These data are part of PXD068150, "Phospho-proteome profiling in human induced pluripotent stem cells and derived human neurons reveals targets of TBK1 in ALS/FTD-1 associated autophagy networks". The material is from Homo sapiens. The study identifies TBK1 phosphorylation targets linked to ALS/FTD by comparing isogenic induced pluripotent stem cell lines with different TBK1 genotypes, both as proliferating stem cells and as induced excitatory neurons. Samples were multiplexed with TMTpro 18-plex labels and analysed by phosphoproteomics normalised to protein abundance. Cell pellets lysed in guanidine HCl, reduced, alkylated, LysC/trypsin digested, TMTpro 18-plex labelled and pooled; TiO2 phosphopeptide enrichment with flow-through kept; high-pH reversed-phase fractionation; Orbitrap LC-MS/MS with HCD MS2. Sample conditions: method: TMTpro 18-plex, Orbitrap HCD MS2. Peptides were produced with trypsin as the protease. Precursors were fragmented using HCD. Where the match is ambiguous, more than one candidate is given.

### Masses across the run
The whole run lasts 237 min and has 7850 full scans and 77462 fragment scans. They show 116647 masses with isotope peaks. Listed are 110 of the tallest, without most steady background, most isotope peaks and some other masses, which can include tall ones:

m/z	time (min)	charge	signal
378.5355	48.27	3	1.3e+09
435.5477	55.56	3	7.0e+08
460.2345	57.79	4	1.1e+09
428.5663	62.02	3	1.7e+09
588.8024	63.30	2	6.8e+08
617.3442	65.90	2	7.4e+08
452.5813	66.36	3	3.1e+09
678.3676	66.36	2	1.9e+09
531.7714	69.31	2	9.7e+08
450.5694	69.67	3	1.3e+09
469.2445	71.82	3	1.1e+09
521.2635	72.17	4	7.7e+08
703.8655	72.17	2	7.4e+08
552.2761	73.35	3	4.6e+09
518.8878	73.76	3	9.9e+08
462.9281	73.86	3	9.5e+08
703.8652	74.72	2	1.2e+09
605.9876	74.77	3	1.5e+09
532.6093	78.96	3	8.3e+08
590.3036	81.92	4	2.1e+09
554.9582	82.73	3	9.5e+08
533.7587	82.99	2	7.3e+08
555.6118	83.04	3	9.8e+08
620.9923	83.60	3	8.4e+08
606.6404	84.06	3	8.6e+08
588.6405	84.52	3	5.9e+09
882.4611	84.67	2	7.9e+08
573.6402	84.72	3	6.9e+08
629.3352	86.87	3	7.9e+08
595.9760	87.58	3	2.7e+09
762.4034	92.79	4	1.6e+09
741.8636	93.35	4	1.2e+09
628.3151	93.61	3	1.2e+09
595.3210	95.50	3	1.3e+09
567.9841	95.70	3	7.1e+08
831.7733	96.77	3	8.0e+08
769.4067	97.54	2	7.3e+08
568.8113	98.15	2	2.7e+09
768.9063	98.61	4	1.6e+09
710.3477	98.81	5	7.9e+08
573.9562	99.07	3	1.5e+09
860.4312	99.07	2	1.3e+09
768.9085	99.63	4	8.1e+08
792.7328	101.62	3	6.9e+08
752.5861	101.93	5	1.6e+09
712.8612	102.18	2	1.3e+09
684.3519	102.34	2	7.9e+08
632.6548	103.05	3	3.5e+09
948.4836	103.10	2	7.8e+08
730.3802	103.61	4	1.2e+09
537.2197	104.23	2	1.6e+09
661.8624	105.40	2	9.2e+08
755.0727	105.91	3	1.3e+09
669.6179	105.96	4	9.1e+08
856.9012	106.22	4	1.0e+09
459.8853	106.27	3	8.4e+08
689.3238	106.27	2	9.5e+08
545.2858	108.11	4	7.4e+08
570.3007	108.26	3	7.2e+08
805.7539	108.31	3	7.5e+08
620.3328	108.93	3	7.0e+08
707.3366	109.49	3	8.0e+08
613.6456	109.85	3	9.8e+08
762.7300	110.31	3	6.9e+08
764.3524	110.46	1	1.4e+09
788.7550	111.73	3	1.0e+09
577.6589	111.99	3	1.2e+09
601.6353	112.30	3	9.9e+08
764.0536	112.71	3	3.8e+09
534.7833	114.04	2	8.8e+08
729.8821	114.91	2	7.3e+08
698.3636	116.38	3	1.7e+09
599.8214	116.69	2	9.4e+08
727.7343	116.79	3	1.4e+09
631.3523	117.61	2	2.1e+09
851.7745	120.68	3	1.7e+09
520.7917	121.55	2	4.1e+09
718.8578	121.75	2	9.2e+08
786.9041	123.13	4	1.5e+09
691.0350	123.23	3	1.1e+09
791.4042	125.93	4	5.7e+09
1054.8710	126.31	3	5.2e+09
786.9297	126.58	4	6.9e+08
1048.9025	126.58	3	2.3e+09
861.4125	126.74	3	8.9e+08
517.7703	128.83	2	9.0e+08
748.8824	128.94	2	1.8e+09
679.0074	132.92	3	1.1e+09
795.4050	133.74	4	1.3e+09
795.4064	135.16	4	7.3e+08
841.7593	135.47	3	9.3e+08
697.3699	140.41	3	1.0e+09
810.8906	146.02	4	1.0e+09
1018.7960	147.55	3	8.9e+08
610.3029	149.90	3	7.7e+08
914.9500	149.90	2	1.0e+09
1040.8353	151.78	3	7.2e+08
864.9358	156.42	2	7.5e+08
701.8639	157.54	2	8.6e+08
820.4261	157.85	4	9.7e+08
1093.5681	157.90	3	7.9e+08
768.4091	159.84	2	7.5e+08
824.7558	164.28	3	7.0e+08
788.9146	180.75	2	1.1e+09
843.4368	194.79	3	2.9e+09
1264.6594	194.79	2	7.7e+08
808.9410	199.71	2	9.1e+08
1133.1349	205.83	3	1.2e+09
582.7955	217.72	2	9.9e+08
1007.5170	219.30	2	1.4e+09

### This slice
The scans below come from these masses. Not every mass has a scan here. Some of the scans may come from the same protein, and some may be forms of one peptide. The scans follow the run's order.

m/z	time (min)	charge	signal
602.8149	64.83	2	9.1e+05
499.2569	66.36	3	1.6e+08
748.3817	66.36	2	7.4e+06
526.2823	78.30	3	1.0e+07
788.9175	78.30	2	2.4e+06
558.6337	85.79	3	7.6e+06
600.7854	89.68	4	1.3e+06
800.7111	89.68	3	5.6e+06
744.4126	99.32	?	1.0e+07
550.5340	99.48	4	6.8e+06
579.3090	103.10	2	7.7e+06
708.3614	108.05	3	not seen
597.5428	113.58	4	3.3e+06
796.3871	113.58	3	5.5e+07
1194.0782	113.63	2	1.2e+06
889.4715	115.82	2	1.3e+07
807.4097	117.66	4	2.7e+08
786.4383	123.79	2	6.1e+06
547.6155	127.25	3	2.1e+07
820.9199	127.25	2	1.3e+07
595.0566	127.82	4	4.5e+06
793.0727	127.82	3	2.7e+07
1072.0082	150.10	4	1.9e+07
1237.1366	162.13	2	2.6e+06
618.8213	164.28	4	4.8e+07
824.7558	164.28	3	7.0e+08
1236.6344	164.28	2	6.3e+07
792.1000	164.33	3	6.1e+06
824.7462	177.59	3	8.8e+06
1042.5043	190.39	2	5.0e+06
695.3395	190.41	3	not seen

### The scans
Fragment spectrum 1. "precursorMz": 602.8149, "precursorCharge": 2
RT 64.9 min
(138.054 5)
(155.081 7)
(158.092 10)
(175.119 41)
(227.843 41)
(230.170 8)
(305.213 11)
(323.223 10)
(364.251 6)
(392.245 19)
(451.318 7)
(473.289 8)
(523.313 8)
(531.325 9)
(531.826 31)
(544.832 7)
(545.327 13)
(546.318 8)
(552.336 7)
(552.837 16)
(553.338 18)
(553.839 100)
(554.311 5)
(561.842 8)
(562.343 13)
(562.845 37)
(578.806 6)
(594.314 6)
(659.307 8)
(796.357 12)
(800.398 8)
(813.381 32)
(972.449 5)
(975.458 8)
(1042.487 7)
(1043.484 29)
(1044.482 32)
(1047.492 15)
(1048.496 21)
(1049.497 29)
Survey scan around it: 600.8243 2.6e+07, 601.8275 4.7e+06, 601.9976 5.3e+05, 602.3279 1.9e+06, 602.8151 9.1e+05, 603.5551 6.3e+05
Peak annotations: y1 (175.119), y7 (659.307), y9 (813.381), b1 (392.245), b3 (546.318), y1-NH3 (158.092), y9-NH3 (796.357), a1 (364.251), intact tag (305.213)
First choice: (tmtpro)-SPGPGSGGER
Posterior probability: 0.55
Other possibilities: other, probability 0.45
Protein: Integrator complex assembly factor WDR73 (WDR73, Q6P4I2), if the peptide is right

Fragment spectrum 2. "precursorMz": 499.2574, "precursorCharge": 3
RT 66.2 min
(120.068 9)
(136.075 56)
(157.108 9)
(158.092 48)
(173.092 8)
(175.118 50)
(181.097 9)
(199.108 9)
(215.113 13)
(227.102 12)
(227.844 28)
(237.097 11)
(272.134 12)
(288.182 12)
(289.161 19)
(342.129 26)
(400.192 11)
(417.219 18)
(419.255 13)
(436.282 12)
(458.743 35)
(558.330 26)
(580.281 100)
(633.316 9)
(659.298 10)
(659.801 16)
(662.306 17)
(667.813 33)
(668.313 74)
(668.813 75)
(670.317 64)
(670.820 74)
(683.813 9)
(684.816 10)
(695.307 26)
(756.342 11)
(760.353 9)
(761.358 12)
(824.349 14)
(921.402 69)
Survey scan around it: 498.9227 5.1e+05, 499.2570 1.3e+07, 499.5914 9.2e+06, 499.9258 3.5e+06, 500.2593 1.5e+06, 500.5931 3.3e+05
Peak annotations: y1 (175.118), y3 (289.161), y4 (417.219), y5 (580.281), y6 (695.307), y7 (824.349), y8 (921.402), b1 (419.255), b2^2 (288.182), b5^2 (458.743), y1-H2O (157.108), y1-NH3 (158.092), y2-NH3 (215.113), y3-NH3 (272.134), y4-NH3 (400.192), b2-NH3 (558.330), int(PE-CO) (199.108), int(PE) (227.102), int(PED) (342.129), imm. Y (136.075)
First choice: (tmtpro)-NRPEDYQGGR
Posterior probability: 0.99
Other possibilities: nothing close
Protein: Protein disulfide-isomerase A6 (PDIA6, Q15084)

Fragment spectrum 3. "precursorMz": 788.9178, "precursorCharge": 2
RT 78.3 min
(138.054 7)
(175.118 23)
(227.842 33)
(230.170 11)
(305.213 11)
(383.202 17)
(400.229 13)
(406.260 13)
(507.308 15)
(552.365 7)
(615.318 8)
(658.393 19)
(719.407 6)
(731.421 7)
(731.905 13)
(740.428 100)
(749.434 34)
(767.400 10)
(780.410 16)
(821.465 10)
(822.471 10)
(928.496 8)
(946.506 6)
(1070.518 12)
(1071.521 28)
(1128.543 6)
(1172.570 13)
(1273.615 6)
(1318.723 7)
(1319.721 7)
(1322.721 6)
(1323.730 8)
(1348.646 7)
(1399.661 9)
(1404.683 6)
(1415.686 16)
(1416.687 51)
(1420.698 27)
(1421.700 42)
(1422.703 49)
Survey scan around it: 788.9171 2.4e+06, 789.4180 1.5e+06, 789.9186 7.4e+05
Peak annotations: y1 (175.118), y4 (400.229), y6 (615.318), y11 (1070.518), b1 (406.260), b2 (507.308), y4-NH3 (383.202), intact tag (305.213)
First choice: (tmtpro)-TTPATGEQSPGAR
Posterior probability: 0.90
Other possibilities: nothing close
Protein: NEDD4-like E3 ubiquitin-protein ligase WWP2 (WWP2, O00308)

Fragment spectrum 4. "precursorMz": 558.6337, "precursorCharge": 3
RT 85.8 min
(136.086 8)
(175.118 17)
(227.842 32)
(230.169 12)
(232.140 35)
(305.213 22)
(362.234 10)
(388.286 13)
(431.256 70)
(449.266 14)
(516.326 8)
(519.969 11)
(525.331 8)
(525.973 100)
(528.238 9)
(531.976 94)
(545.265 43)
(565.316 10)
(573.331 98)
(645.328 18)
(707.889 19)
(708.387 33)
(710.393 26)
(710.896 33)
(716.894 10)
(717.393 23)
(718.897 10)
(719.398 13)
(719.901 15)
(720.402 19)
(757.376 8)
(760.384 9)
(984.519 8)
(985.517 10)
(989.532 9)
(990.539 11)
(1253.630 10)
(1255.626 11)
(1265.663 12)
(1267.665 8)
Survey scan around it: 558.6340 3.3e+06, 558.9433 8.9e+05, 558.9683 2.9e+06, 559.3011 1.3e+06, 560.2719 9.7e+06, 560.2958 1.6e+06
Peak annotations: y1 (175.118), y2 (232.140), y5 (545.265), y8^2 (573.331), b1 (362.234), b5^2 (565.316), y5-NH3 (528.238), b2-H3PO4 (431.256), b5-H3PO4^2 (516.326), p-H3PO4^3 (525.973), intact tag (305.213)
First choice: (tmtpro)-GS(ph)PAK(tmtpro)PSEGR
Posterior probability: 0.99
Other possibilities: nothing close
Protein: Isoform 2 of NADH dehydrogenase [ubiquinone] flavoprotein 3, mitochondrial (NDUFV3, P56181-2)

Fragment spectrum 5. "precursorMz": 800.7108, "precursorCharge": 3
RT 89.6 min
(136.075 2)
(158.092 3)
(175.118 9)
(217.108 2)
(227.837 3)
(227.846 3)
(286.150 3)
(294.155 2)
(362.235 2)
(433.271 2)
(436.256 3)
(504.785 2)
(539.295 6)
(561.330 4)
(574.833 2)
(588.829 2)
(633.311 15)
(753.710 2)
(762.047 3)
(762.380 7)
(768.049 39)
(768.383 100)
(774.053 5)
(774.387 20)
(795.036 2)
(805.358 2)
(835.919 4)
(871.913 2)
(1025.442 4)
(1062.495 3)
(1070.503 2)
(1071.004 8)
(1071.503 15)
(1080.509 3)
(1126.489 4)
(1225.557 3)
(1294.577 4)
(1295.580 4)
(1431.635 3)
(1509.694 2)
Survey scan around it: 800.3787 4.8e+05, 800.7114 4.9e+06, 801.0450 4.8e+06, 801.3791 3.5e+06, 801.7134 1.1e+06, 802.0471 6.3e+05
Peak annotations: y1 (175.118), y6 (633.311), y8 (805.358), y10 (1025.442), y11 (1126.489), y12 (1225.557), b1 (362.235), b2 (433.271), b3 (561.330), b6^2 (436.256), b7^2 (504.785), y1-NH3 (158.092), y3-NH3 (286.150), y13-H3PO4 (1294.577), y14-H3PO4 (1431.635), b8-H3PO4^2 (539.295), b9-H3PO4^2 (588.829), p-H3PO4^3 (768.049), p-NH3^3 (795.036), imm. Y (136.075), p-H3PO4^3 13C (768.383), y13-H3PO4 13C (1295.580)
First choice: (tmtpro)-GAQPGRHS(ph)VTGYGDC(cam)AVGAR
Posterior probability: 0.99
Other possibilities: nothing close
Protein: LIM domain-containing protein ajuba (AJUBA, Q96IF1)

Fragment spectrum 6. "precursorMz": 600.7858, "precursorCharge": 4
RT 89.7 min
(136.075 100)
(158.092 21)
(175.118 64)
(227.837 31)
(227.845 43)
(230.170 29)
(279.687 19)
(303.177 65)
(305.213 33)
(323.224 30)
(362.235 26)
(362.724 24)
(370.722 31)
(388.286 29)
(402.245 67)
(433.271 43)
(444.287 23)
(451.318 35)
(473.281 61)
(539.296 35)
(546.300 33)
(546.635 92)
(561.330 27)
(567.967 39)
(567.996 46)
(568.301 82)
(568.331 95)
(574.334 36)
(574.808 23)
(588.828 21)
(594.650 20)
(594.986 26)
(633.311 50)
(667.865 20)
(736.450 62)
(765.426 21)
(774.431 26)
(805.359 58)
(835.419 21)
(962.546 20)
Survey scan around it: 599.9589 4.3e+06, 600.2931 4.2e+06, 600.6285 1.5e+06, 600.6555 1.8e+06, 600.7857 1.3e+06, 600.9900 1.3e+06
Same neutral mass as scan 5, in a different charge state and at about the same time. Shared peaks include that scan's b1, b2, b3, y1, y6 and y8.
Peak annotations: y1 (175.118), y3 (303.177), y4 (402.245), y5 (473.281), y6 (633.311), y8 (805.359), b1 (362.235), b2 (433.271), b3 (561.330), y1-NH3 (158.092), b8-H3PO4^2 (539.296), b9-H3PO4^2 (588.828), b11-H3PO4^2 (667.865), b14-H3PO4^2 (835.419), imm. Y (136.075), intact tag (305.213)
First choice: (tmtpro)-GAQPGRHS(ph)VTGYGDC(cam)AVGAR
Posterior probability: 0.98
Other possibilities: nothing close
Protein: LIM domain-containing protein ajuba (AJUBA, Q96IF1)

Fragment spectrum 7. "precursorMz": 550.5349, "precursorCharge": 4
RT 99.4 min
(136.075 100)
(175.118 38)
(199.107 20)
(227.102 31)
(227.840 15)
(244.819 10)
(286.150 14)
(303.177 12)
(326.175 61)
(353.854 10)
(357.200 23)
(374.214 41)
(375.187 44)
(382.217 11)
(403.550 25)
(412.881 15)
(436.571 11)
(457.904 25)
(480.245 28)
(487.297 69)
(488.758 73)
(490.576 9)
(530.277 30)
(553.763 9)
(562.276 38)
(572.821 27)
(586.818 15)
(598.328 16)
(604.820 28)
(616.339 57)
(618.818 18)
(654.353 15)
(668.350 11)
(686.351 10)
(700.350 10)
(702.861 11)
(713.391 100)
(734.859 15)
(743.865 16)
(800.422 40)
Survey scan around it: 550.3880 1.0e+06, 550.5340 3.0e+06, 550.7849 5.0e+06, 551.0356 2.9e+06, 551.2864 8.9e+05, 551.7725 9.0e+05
Peak annotations: y1 (175.118), y2 (303.177), y3 (374.214), y4 (487.297), y5 (616.339), y6 (713.391), y6^2 (357.200), y7 (800.422), b3^3 (244.819), b5^2 (488.758), b5^3 (326.175), b6^2 (562.276), b6^3 (375.187), b7^2 (618.818), b7^3 (412.881), b8^2 (700.350), b9^2 (743.865), y2-NH3 (286.150), y5-H2O (598.328), y9-NH3^2 (530.277), b5-NH3^2 (480.245), b6-NH3^2 (553.763), b9-H2O^2 (734.859), int(PE-CO) (199.107), int(PE) (227.102), imm. Y (136.075)
First choice: (tmtpro)-RRDEDM(ox)LYSPELAQR
Posterior probability: 0.99
Other possibilities: nothing close
Protein: WW domain-binding protein 11 (WBP11, Q9Y2W2)

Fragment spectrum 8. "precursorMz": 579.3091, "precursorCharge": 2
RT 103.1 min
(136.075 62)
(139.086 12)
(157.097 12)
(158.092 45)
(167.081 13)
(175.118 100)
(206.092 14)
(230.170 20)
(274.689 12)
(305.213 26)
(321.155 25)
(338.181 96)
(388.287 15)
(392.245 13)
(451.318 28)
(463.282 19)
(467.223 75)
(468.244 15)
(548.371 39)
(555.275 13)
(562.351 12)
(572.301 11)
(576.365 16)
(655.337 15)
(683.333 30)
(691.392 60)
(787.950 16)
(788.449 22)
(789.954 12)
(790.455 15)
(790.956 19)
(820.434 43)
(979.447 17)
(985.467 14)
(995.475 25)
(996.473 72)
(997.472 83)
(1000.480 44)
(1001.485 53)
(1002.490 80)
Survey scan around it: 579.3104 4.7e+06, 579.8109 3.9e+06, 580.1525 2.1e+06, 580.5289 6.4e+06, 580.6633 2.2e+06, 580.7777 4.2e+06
Peak annotations: y1 (175.118), y2 (338.181), y3 (467.223), b1 (392.245), b2 (463.282), b3 (576.365), b4 (691.392), b5 (820.434), y1-NH3 (158.092), y2-NH3 (321.155), a3 (548.371), imm. Y (136.075), intact tag (305.213)
First choice: (tmtpro)-SALDEYR
Posterior probability: 0.99
Other possibilities: nothing close
Protein: Active regulator of SIRT1 (RPS19BP1, Q86WX3)

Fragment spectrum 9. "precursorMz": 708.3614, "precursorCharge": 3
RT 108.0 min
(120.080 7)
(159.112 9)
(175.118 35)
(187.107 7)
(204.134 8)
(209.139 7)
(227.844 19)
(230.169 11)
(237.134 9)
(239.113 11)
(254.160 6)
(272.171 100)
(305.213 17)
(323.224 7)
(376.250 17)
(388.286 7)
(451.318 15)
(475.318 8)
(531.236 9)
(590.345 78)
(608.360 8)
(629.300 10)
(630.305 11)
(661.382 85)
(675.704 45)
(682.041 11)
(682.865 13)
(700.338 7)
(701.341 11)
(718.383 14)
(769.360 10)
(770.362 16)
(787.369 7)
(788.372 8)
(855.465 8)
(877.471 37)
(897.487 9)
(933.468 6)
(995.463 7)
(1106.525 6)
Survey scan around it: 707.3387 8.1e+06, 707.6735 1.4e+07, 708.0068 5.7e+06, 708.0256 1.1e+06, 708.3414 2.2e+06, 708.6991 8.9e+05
Peak annotations: y1 (175.118), y2 (272.171), y8 (995.463), b1 (376.250), b2 (475.318), b3 (590.345), b4 (661.382), y2-H2O (254.160), y5-H3PO4 (608.360), y8-H3PO4 (897.487), y13-H3PO4^2 (682.865), y14-H3PO4^2 (718.383), b15-H3PO4^2 (877.471), p-H3PO4^3 (675.704), int(SV-CO) (159.112), int(SV) (187.107), intact tag (305.213)
First choice: (tmtpro)-AVDAPPSSVTSTPRT(ph)PR
Posterior probability: 0.85
Other possibilities: other, probability 0.15
Protein: CAP-Gly domain-containing linker protein 3 (CLIP3, Q96DZ5)

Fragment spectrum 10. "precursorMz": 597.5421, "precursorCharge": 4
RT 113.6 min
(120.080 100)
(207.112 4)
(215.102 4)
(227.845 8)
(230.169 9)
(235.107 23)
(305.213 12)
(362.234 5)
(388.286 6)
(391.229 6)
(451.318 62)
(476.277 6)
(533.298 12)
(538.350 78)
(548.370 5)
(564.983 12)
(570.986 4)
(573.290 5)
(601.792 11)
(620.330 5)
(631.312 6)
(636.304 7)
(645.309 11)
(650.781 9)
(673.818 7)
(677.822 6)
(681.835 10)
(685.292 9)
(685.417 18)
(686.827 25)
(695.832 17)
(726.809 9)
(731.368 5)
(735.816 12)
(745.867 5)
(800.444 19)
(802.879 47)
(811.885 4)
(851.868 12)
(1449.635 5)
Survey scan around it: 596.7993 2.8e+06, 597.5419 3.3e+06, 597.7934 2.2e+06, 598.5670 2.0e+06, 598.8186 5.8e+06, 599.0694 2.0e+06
Peak annotations: y1 (451.318), y2 (538.350), y3 (685.417), y4 (800.444), b1 (362.234), b2 (476.277), b3 (533.298), b4 (620.330), b10^2 (650.781), b14^2 (851.868), b10-H3PO4^2 (601.792), b11-H3PO4^2 (645.309), b11-H2O^2 (685.292), b12-H3PO4^2 (695.832), b12-H2O^2 (735.816), b14-H3PO4^2 (802.879), int(FS-CO) (207.112), int(VD) (215.102), int(FS) (235.107), imm. F (120.080), intact tag (305.213)
First choice: (tmtpro)-GNGSGGS(ph)RENSTVDFSK(tmtpro)
Posterior probability: 0.90
Other possibilities: (tmtpro)-GNGS(ph)GGSRENSTVDFSK(tmtpro), probability 0.05
The doubt is over which residue is modified.
Protein: Isoform 6 of Sodium bicarbonate cotransporter 3 (SLC4A7, Q9Y6M7-6) (or a close relative)

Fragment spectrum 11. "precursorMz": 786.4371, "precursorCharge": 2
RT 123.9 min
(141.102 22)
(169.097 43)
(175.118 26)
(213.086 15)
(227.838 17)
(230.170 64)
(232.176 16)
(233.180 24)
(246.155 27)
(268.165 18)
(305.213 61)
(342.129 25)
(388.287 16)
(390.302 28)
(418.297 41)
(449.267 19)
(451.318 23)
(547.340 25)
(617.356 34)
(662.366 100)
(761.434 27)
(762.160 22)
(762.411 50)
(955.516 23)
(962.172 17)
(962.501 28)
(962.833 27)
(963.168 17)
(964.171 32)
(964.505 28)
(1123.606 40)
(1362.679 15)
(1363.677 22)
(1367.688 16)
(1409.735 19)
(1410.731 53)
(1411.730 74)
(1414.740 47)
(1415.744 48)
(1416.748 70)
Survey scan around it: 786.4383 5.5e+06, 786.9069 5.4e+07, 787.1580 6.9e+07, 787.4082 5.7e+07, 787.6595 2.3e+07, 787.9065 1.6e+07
Peak annotations: y1 (175.118), y2 (246.155), y9 (955.516), y11 (1123.606), b2 (449.267), b4 (617.356), intact tag (305.213)
First choice: (tmtpro)-GSPAPAVLAEEAR
Posterior probability: 0.90
Other possibilities: nothing close
Protein: Isoform 2 of NADH dehydrogenase [ubiquinone] flavoprotein 3, mitochondrial (NDUFV3, P56181-2)

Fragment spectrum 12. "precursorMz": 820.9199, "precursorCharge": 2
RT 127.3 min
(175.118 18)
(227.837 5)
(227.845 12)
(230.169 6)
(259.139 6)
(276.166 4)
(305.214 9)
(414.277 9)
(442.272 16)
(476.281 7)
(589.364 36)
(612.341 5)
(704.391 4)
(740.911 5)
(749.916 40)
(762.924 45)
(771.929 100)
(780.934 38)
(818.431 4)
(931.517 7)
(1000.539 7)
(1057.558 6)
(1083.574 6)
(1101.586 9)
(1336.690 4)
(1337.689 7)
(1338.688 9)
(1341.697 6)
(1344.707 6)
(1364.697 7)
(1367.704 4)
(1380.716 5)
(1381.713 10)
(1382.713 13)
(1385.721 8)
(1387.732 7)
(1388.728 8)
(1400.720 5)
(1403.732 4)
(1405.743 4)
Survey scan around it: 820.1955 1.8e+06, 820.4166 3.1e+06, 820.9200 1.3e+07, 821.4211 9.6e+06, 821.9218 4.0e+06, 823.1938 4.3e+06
Peak annotations: y1 (175.118), y2 (276.166), y4 (476.281), y5 (589.364), y6 (704.391), y7 (818.431), y8 (931.517), b1 (442.272), y2-NH3 (259.139), y9-H3PO4 (1000.539), y10-H3PO4 (1101.586), b3-H3PO4 (612.341), a1 (414.277), p-H3PO4^2 (771.929), intact tag (305.214)
First choice: (tmtpro)-HTS(ph)LNDLSLTR
Posterior probability: 0.95
Other possibilities: nothing close
Protein: Janus kinase and microtubule-interacting protein 1 (JAKMIP1, Q96N16)

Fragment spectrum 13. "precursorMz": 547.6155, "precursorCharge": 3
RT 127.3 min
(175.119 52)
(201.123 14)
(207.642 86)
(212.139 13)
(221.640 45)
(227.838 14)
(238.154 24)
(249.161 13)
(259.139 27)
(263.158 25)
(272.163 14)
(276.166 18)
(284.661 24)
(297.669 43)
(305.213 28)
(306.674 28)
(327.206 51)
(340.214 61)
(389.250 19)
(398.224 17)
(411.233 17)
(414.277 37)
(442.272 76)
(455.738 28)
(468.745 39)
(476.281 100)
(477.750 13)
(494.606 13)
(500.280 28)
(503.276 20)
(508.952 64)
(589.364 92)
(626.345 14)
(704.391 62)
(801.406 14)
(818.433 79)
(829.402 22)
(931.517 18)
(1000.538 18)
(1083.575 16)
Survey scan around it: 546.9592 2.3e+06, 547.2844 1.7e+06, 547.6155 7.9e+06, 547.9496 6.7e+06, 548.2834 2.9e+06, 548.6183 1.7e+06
Same neutral mass as scan 12, at another charge and at about the same time. Recurring here: that scan's b1, y1, y2, y4, y5, y6, y7 and y8.
Peak annotations: y1 (175.119), y2 (276.166), y3 (389.250), y4 (476.281), y5 (589.364), y6 (704.391), y7 (818.433), y8 (931.517), b1 (442.272), b1^2 (221.640), b2^2 (272.163), y2-NH3 (259.139), y7-NH3 (801.406), y9-H3PO4 (1000.538), b2-H2O^2 (263.158), b3-H3PO4^2 (306.674), b6-H3PO4^2 (477.750), a1 (414.277), int(LS) (201.123), intact tag (305.213)
First choice: (tmtpro)-HTS(ph)LNDLSLTR
Posterior probability: 0.95
Other possibilities: nothing close
Protein: Janus kinase and microtubule-interacting protein 1 (JAKMIP1, Q96N16)

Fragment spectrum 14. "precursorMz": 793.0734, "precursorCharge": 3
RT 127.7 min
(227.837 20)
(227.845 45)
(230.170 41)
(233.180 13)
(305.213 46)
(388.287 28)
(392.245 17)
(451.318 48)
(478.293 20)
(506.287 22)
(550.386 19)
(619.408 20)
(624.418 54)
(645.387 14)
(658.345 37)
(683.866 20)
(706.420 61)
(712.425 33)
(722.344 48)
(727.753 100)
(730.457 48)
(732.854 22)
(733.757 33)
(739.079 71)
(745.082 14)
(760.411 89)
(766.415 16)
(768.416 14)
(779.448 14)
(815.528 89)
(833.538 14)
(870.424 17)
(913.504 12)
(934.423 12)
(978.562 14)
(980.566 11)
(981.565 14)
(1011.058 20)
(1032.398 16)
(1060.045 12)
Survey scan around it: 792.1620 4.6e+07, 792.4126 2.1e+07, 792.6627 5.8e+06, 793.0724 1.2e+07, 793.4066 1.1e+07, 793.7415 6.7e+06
Peak annotations: y1 (451.318), y2 (550.386), y5 (913.504), y8^2 (779.448), b1 (392.245), b2 (506.287), b6 (1032.398), b7^2 (732.854), y3-H3PO4 (619.408), y5-H3PO4 (815.528), y6-H3PO4^2 (624.418), y8-H3PO4^2 (730.457), b4-H3PO4 (722.344), b6-H3PO4 (934.423), b7-H3PO4^2 (683.866), a2 (478.293), p-H3PO4^3 (760.411), int(PDK(tmtpro)) (645.387), intact tag (305.213)
First choice: (tmtpro)-SNM(ox)S(ph)PDK(tmtpro)PVS(ph)VK(tmtpro)
Posterior probability: 0.99
Other possibilities: nothing close
Protein: Isoform 6 of Sodium bicarbonate cotransporter 3 (SLC4A7, Q9Y6M7-6) (or a close relative)

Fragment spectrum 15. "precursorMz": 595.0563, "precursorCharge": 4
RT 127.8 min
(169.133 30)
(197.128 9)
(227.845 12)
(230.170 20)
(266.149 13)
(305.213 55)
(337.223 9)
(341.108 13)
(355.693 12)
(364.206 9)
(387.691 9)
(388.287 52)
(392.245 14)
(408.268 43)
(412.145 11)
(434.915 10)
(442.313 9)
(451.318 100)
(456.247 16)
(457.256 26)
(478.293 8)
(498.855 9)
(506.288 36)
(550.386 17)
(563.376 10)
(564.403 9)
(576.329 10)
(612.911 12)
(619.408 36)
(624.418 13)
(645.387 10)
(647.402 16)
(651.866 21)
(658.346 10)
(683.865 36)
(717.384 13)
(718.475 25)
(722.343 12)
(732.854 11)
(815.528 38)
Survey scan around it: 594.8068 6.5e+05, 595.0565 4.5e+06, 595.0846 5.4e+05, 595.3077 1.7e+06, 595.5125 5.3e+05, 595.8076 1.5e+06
Same neutral mass as scan 14, in a different charge state and at about the same time. Shared peaks include that scan's b1, b2, b7^2, y1 and y2.
Peak annotations: y1 (451.318), y2 (550.386), y3 (717.384), y5^2 (457.256), b1 (392.245), b2 (506.288), b7^2 (732.854), y3-H3PO4 (619.408), y4-H3PO4 (718.475), y5-H3PO4 (815.528), y5-H3PO4^2 (408.268), y6-H3PO4^2 (624.418), b4-H3PO4 (722.343), b7-H3PO4^2 (683.865), a2 (478.293), int(PV-CO) (169.133), int(PV) (197.128), int(PDK(tmtpro)) (645.387), intact tag (305.213)
First choice: (tmtpro)-SNM(ox)S(ph)PDK(tmtpro)PVS(ph)VK(tmtpro)
Posterior probability: 0.99
Other possibilities: nothing close
Protein: Isoform 6 of Sodium bicarbonate cotransporter 3 (SLC4A7, Q9Y6M7-6) (or a close relative)

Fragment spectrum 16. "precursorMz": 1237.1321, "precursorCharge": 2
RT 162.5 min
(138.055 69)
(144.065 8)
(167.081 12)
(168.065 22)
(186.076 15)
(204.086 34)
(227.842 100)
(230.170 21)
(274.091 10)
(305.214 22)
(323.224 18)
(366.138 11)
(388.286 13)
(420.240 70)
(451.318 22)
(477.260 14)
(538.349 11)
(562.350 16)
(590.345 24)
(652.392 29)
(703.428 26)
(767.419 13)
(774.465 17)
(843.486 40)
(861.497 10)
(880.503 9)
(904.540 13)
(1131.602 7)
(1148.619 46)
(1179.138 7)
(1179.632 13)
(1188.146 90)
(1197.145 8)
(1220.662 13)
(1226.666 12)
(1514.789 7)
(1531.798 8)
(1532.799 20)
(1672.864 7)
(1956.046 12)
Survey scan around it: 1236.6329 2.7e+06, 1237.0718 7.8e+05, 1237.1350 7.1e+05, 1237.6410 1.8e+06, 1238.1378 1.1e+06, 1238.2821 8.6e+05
Peak annotations: y1 (451.318), y2 (538.349), y3 (652.392), y4 (767.419), y5 (880.503), y8 (1148.619), y12 (1531.798), b1 (420.240), b2 (477.260), b3 (590.345), b4 (703.428), b5 (774.465), y8-NH3 (1131.602), b6-H3PO4 (843.486), b10-H3PO4 (1226.666), a3 (562.350), intact tag (305.214), y12 13C (1532.799)
First choice: (tmtpro)-N(deam)GILAS(ph)PQSAPGNLDNSK(tmtpro) selected as M+1
Posterior probability: 0.90
Other possibilities: nothing close
Protein: Isoform 6 of Sodium bicarbonate cotransporter 3 (SLC4A7, Q9Y6M7-6) (or a close relative)

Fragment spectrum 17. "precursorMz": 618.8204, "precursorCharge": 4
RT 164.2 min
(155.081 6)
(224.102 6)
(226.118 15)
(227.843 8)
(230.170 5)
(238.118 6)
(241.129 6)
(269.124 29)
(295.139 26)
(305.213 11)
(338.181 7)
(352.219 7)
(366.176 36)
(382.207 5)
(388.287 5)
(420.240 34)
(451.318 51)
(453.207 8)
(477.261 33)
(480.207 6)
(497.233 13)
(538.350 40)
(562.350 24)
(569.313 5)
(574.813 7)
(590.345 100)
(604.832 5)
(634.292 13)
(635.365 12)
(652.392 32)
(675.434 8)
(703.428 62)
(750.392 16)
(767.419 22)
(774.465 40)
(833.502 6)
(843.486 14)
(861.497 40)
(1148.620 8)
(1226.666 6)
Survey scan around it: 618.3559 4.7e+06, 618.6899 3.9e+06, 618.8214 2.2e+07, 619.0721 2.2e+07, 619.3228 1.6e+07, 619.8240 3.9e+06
Peak annotations: y1 (451.318), y2 (538.350), y3 (652.392), y4 (767.419), y8 (1148.620), y8^2 (574.813), b1 (420.240), b2 (477.261), b3 (590.345), b4 (703.428), b5 (774.465), b6 (861.497), y3-NH3 (635.365), y4-NH3 (750.392), b6-H2O (843.486), b10-H3PO4 (1226.666), a3 (562.350), a4 (675.434), a6 (833.502), int(PG) (155.081), int(PQ) (226.118), int(PGN) (269.124), int(PGNL) (382.207), int(PGNLD) (497.233), intact tag (305.213)
First choice: (tmtpro)-N(deam)GILASPQS(ph)APGNLDNSK(tmtpro)
Posterior probability: 0.75
Other possibilities: other, probability 0.25
Protein: Isoform 6 of Sodium bicarbonate cotransporter 3 (SLC4A7, Q9Y6M7-6) (or a close relative), if the peptide is right

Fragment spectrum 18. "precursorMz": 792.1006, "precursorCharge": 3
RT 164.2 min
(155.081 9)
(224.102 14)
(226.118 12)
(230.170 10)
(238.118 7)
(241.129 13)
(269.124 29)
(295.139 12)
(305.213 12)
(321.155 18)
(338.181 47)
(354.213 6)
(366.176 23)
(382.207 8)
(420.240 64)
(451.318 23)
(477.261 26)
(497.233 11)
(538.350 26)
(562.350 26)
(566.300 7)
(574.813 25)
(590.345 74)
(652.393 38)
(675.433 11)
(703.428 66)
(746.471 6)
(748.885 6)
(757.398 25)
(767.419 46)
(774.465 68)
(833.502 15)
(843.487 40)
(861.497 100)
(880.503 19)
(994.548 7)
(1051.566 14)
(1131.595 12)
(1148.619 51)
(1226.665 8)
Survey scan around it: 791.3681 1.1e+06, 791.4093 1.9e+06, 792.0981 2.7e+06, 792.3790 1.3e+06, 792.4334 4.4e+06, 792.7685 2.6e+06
Peak annotations: y1 (451.318), y2 (538.350), y3 (652.393), y4 (767.419), y5 (880.503), y6 (994.548), y7 (1051.566), y8 (1148.619), y8^2 (574.813), b6 (843.487), b10 (1226.665), y8-NH3 (1131.595), y8-NH3^2 (566.300), y12-H2O^2 (757.398), int(APG) (226.118), int(PGN) (269.124), int(PGNL) (382.207), int(PGNLD) (497.233), intact tag (305.213)
First choice: (tmtpro)-N(-nh3)GILASPQSAPGNLDNSK(tmtpro)
Posterior probability: 0.65
Other possibilities: other, probability 0.35
Protein: Isoform 6 of Sodium bicarbonate cotransporter 3 (SLC4A7, Q9Y6M7-6) (or a close relative), if the peptide is right

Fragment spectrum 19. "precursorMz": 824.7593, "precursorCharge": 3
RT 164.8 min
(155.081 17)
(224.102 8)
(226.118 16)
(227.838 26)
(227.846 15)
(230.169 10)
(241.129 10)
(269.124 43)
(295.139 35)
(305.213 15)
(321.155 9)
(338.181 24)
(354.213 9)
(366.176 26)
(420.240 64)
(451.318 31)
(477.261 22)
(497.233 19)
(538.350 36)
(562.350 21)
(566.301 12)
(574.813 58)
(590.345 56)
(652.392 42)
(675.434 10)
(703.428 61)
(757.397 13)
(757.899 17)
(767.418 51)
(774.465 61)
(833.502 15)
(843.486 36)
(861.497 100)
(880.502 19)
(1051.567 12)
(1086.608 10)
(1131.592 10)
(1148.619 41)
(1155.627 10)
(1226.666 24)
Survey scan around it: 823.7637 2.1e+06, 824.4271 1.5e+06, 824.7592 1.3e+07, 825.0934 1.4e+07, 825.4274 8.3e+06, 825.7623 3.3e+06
Peak annotations: y1 (451.318), y2 (538.350), y3 (652.392), y4 (767.418), y5 (880.502), y7 (1051.567), y8 (1148.619), y8^2 (574.813), b1 (420.240), b2 (477.261), b3 (590.345), b4 (703.428), b5 (774.465), y8-NH3 (1131.592), y8-NH3^2 (566.301), y12-H2O^2 (757.397), b6-H3PO4 (843.486), b9-H3PO4 (1155.627), b10-H3PO4 (1226.666), a3 (562.350), a4 (675.434), int(PG) (155.081), int(PQ) (226.118), int(PGN) (269.124), int(PGNLD) (497.233), intact tag (305.213), y12-H2O^2 13C (757.899)
First choice: (tmtpro)-N(deam)GILAS(ph)PQSAPGNLDNSK(tmtpro)
Posterior probability: 0.85
Other possibilities: other, probability 0.15
Protein: Isoform 6 of Sodium bicarbonate cotransporter 3 (SLC4A7, Q9Y6M7-6) (or a close relative)

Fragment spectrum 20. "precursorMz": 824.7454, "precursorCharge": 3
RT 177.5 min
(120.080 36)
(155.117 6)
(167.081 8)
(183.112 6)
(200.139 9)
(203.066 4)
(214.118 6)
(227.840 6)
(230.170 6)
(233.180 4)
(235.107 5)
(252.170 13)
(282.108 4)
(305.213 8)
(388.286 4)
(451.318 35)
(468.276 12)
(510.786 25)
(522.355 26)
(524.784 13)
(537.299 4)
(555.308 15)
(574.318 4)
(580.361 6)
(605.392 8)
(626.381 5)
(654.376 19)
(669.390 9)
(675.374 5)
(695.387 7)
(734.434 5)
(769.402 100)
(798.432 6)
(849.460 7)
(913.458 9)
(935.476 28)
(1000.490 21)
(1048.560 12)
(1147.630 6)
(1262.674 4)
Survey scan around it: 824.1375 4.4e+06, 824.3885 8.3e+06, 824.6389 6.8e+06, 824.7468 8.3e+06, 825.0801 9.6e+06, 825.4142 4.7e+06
Peak annotations: y1 (451.318), y2 (522.355), y3 (669.390), y4 (798.432), y5 (913.458), y6 (1000.490), b1 (468.276), b2 (555.308), b3 (654.376), b4 (769.402), y3-CH4SO (605.392), y4-CH4SO (734.434), y5-CH4SO (849.460), b2-H2O (537.299), b6-H3PO4 (935.476), b7-H3PO4 (1048.560), b8-H3PO4 (1147.630), a3 (626.381), int(SD) (203.066), int(VN) (214.118), intact tag (305.213)
First choice: (tmtpro)-YSVDPS(ph)IVNISDEM(ox)AK(tmtpro)
Posterior probability: 0.99
Other possibilities: nothing close
Protein: Isoform 6 of Sodium bicarbonate cotransporter 3 (SLC4A7, Q9Y6M7-6) (or a close relative)

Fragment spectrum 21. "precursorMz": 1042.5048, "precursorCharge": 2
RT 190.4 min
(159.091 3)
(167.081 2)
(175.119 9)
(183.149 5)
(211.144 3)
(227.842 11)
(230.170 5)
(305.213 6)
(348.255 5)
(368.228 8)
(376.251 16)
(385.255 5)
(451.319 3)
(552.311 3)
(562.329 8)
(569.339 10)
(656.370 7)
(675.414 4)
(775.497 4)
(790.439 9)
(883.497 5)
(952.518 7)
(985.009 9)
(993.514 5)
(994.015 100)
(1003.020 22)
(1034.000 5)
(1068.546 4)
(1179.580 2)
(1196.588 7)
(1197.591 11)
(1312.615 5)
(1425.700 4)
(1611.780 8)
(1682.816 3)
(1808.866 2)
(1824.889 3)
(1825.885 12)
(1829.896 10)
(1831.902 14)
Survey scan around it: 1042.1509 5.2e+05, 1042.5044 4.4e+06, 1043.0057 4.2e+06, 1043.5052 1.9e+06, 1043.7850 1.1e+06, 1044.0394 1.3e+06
Peak annotations: y1 (175.119), y3 (385.255), y5 (569.339), y6 (656.370), y8 (883.497), b1 (376.251), b2 (562.329), b3 (675.414), b4 (790.439), y3-NH3 (368.228), y5-NH3 (552.311), y9-H3PO4 (952.518), y11-H3PO4 (1196.588), a1 (348.255), p-H3PO4^2 (993.514), imm. W (159.091), intact tag (305.213), y11-H3PO4 13C (1197.591)
First choice: (tmtpro)-AWLDEDS(ph)NLSPSPLR
Posterior probability: 0.99
Other possibilities: nothing close
Protein: INO80 complex subunit B (INO80B, Q9C086)

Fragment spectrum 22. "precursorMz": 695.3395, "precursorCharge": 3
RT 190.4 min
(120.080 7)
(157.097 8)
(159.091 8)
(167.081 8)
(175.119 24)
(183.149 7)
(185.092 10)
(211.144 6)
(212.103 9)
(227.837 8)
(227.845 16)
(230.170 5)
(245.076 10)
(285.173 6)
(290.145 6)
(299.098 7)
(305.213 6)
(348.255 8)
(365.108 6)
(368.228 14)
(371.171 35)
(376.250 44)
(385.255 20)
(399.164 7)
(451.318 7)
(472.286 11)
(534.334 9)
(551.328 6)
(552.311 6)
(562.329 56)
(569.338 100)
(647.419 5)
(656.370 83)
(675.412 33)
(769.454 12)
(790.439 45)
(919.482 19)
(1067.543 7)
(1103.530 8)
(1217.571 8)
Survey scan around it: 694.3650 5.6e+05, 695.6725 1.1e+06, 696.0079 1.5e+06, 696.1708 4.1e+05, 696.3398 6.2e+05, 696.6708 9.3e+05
Same neutral mass as scan 21, at another charge and at about the same time. The peaks in common include that scan's b1, b2, b3, b4, y1, y3, y5 and y6.
Peak annotations: y1 (175.119), y3 (385.255), y4 (472.286), y5 (569.338), y5^2 (285.173), y6 (656.370), y7 (769.454), b1 (376.250), b2 (562.329), b3 (675.412), b4 (790.439), b5 (919.482), y3-NH3 (368.228), y5-H2O (551.328), y5-NH3 (552.311), y10-H3PO4 (1067.543), b7-H3PO4 (1103.530), b8-H3PO4 (1217.571), a1 (348.255), a2 (534.334), a3 (647.419), int(SP-CO) (157.097), int(SP-H2O) (167.081), int(PL-CO) (183.149), int(SP) (185.092), int(PL) (211.144), int(DE) (245.076), imm. W (159.091), intact tag (305.213)
First choice: (tmtpro)-AWLDEDS(ph)NLSPSPLR
Posterior probability: 0.99
Other possibilities: nothing close
Protein: INO80 complex subunit B (INO80B, Q9C086)

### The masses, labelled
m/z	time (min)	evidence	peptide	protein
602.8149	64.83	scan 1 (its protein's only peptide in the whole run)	(tmtpro)-SPGPGSGGER (uncertain)	WDR73, if the peptide is right (rests on one peptide)
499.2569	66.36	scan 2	(tmtpro)-NRPEDYQGGR	PDIA6
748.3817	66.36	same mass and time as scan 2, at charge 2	(tmtpro)-NRPEDYQGGR	PDIA6
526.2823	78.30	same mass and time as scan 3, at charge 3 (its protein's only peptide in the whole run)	(tmtpro)-TTPATGEQSPGAR	WWP2 (rests on one peptide)
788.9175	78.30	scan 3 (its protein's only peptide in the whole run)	(tmtpro)-TTPATGEQSPGAR	WWP2 (rests on one peptide)
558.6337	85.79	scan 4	(tmtpro)-GS(ph)PAK(tmtpro)PSEGR	NDUFV3
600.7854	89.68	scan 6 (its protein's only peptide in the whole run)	(tmtpro)-GAQPGRHS(ph)VTGYGDC(cam)AVGAR	AJUBA (rests on one peptide)
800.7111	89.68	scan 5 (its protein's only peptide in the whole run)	(tmtpro)-GAQPGRHS(ph)VTGYGDC(cam)AVGAR	AJUBA (rests on one peptide)
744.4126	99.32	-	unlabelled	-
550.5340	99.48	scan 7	(tmtpro)-RRDEDM(ox)LYSPELAQR	WBP11
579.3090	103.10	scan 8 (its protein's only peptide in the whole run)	(tmtpro)-SALDEYR	RPS19BP1 (rests on one peptide)
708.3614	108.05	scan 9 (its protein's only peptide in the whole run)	(tmtpro)-AVDAPPSSVTSTPRT(ph)PR	CLIP3 (rests on one peptide)
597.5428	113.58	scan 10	(tmtpro)-GNGSGGS(ph)RENSTVDFSK(tmtpro) (site uncertain)	SLC4A7 (or a close relative)
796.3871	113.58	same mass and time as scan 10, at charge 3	(tmtpro)-GNGSGGS(ph)RENSTVDFSK(tmtpro) (site uncertain)	SLC4A7 (or a close relative)
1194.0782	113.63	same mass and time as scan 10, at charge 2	(tmtpro)-GNGSGGS(ph)RENSTVDFSK(tmtpro) (site uncertain)	SLC4A7 (or a close relative)
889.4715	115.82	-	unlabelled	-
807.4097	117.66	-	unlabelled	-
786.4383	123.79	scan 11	(tmtpro)-GSPAPAVLAEEAR	NDUFV3
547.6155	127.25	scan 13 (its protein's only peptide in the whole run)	(tmtpro)-HTS(ph)LNDLSLTR	JAKMIP1 (rests on one peptide)
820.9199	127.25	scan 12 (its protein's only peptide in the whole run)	(tmtpro)-HTS(ph)LNDLSLTR	JAKMIP1 (rests on one peptide)
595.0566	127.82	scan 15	(tmtpro)-SNM(ox)S(ph)PDK(tmtpro)PVS(ph)VK(tmtpro)	SLC4A7 (or a close relative)
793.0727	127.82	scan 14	(tmtpro)-SNM(ox)S(ph)PDK(tmtpro)PVS(ph)VK(tmtpro)	SLC4A7 (or a close relative)
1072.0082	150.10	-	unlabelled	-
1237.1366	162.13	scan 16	(tmtpro)-N(deam)GILAS(ph)PQSAPGNLDNSK(tmtpro) selected as M+1	SLC4A7 (or a close relative)
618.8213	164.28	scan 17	(tmtpro)-N(deam)GILASPQS(ph)APGNLDNSK(tmtpro) (uncertain)	SLC4A7 (or a close relative), if the peptide is right
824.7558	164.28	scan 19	(tmtpro)-N(deam)GILAS(ph)PQSAPGNLDNSK(tmtpro)	SLC4A7 (or a close relative)
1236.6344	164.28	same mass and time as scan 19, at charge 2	(tmtpro)-N(deam)GILAS(ph)PQSAPGNLDNSK(tmtpro)	SLC4A7 (or a close relative)
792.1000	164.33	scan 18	(tmtpro)-N(-nh3)GILASPQSAPGNLDNSK(tmtpro) (uncertain)	SLC4A7 (or a close relative), if the peptide is right
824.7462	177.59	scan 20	(tmtpro)-YSVDPS(ph)IVNISDEM(ox)AK(tmtpro)	SLC4A7 (or a close relative)
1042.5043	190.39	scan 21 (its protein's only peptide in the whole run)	(tmtpro)-AWLDEDS(ph)NLSPSPLR	INO80B (rests on one peptide)
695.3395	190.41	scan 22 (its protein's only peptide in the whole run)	(tmtpro)-AWLDEDS(ph)NLSPSPLR	INO80B (rests on one peptide)

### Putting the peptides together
- Scans 4 and 11: 2 peptides of Isoform 2 of NADH dehydrogenase [ubiquinone] flavoprotein 3, mitochondrial (NDUFV3, P56181-2). These scans cover residues 231-240 and 305-317 of its 473 residues.
- Scans 10, 14, 15, 16, 19 and 20: 4 peptides of Isoform 6 of Sodium bicarbonate cotransporter 3 (SLC4A7, Q9Y6M7-6). These scans cover residues 255-272, 278-294, 1068-1083 and 1102-1113 of its 1131 residues. Each could also come from a close relative. Scans 17 and 18 may belong here too.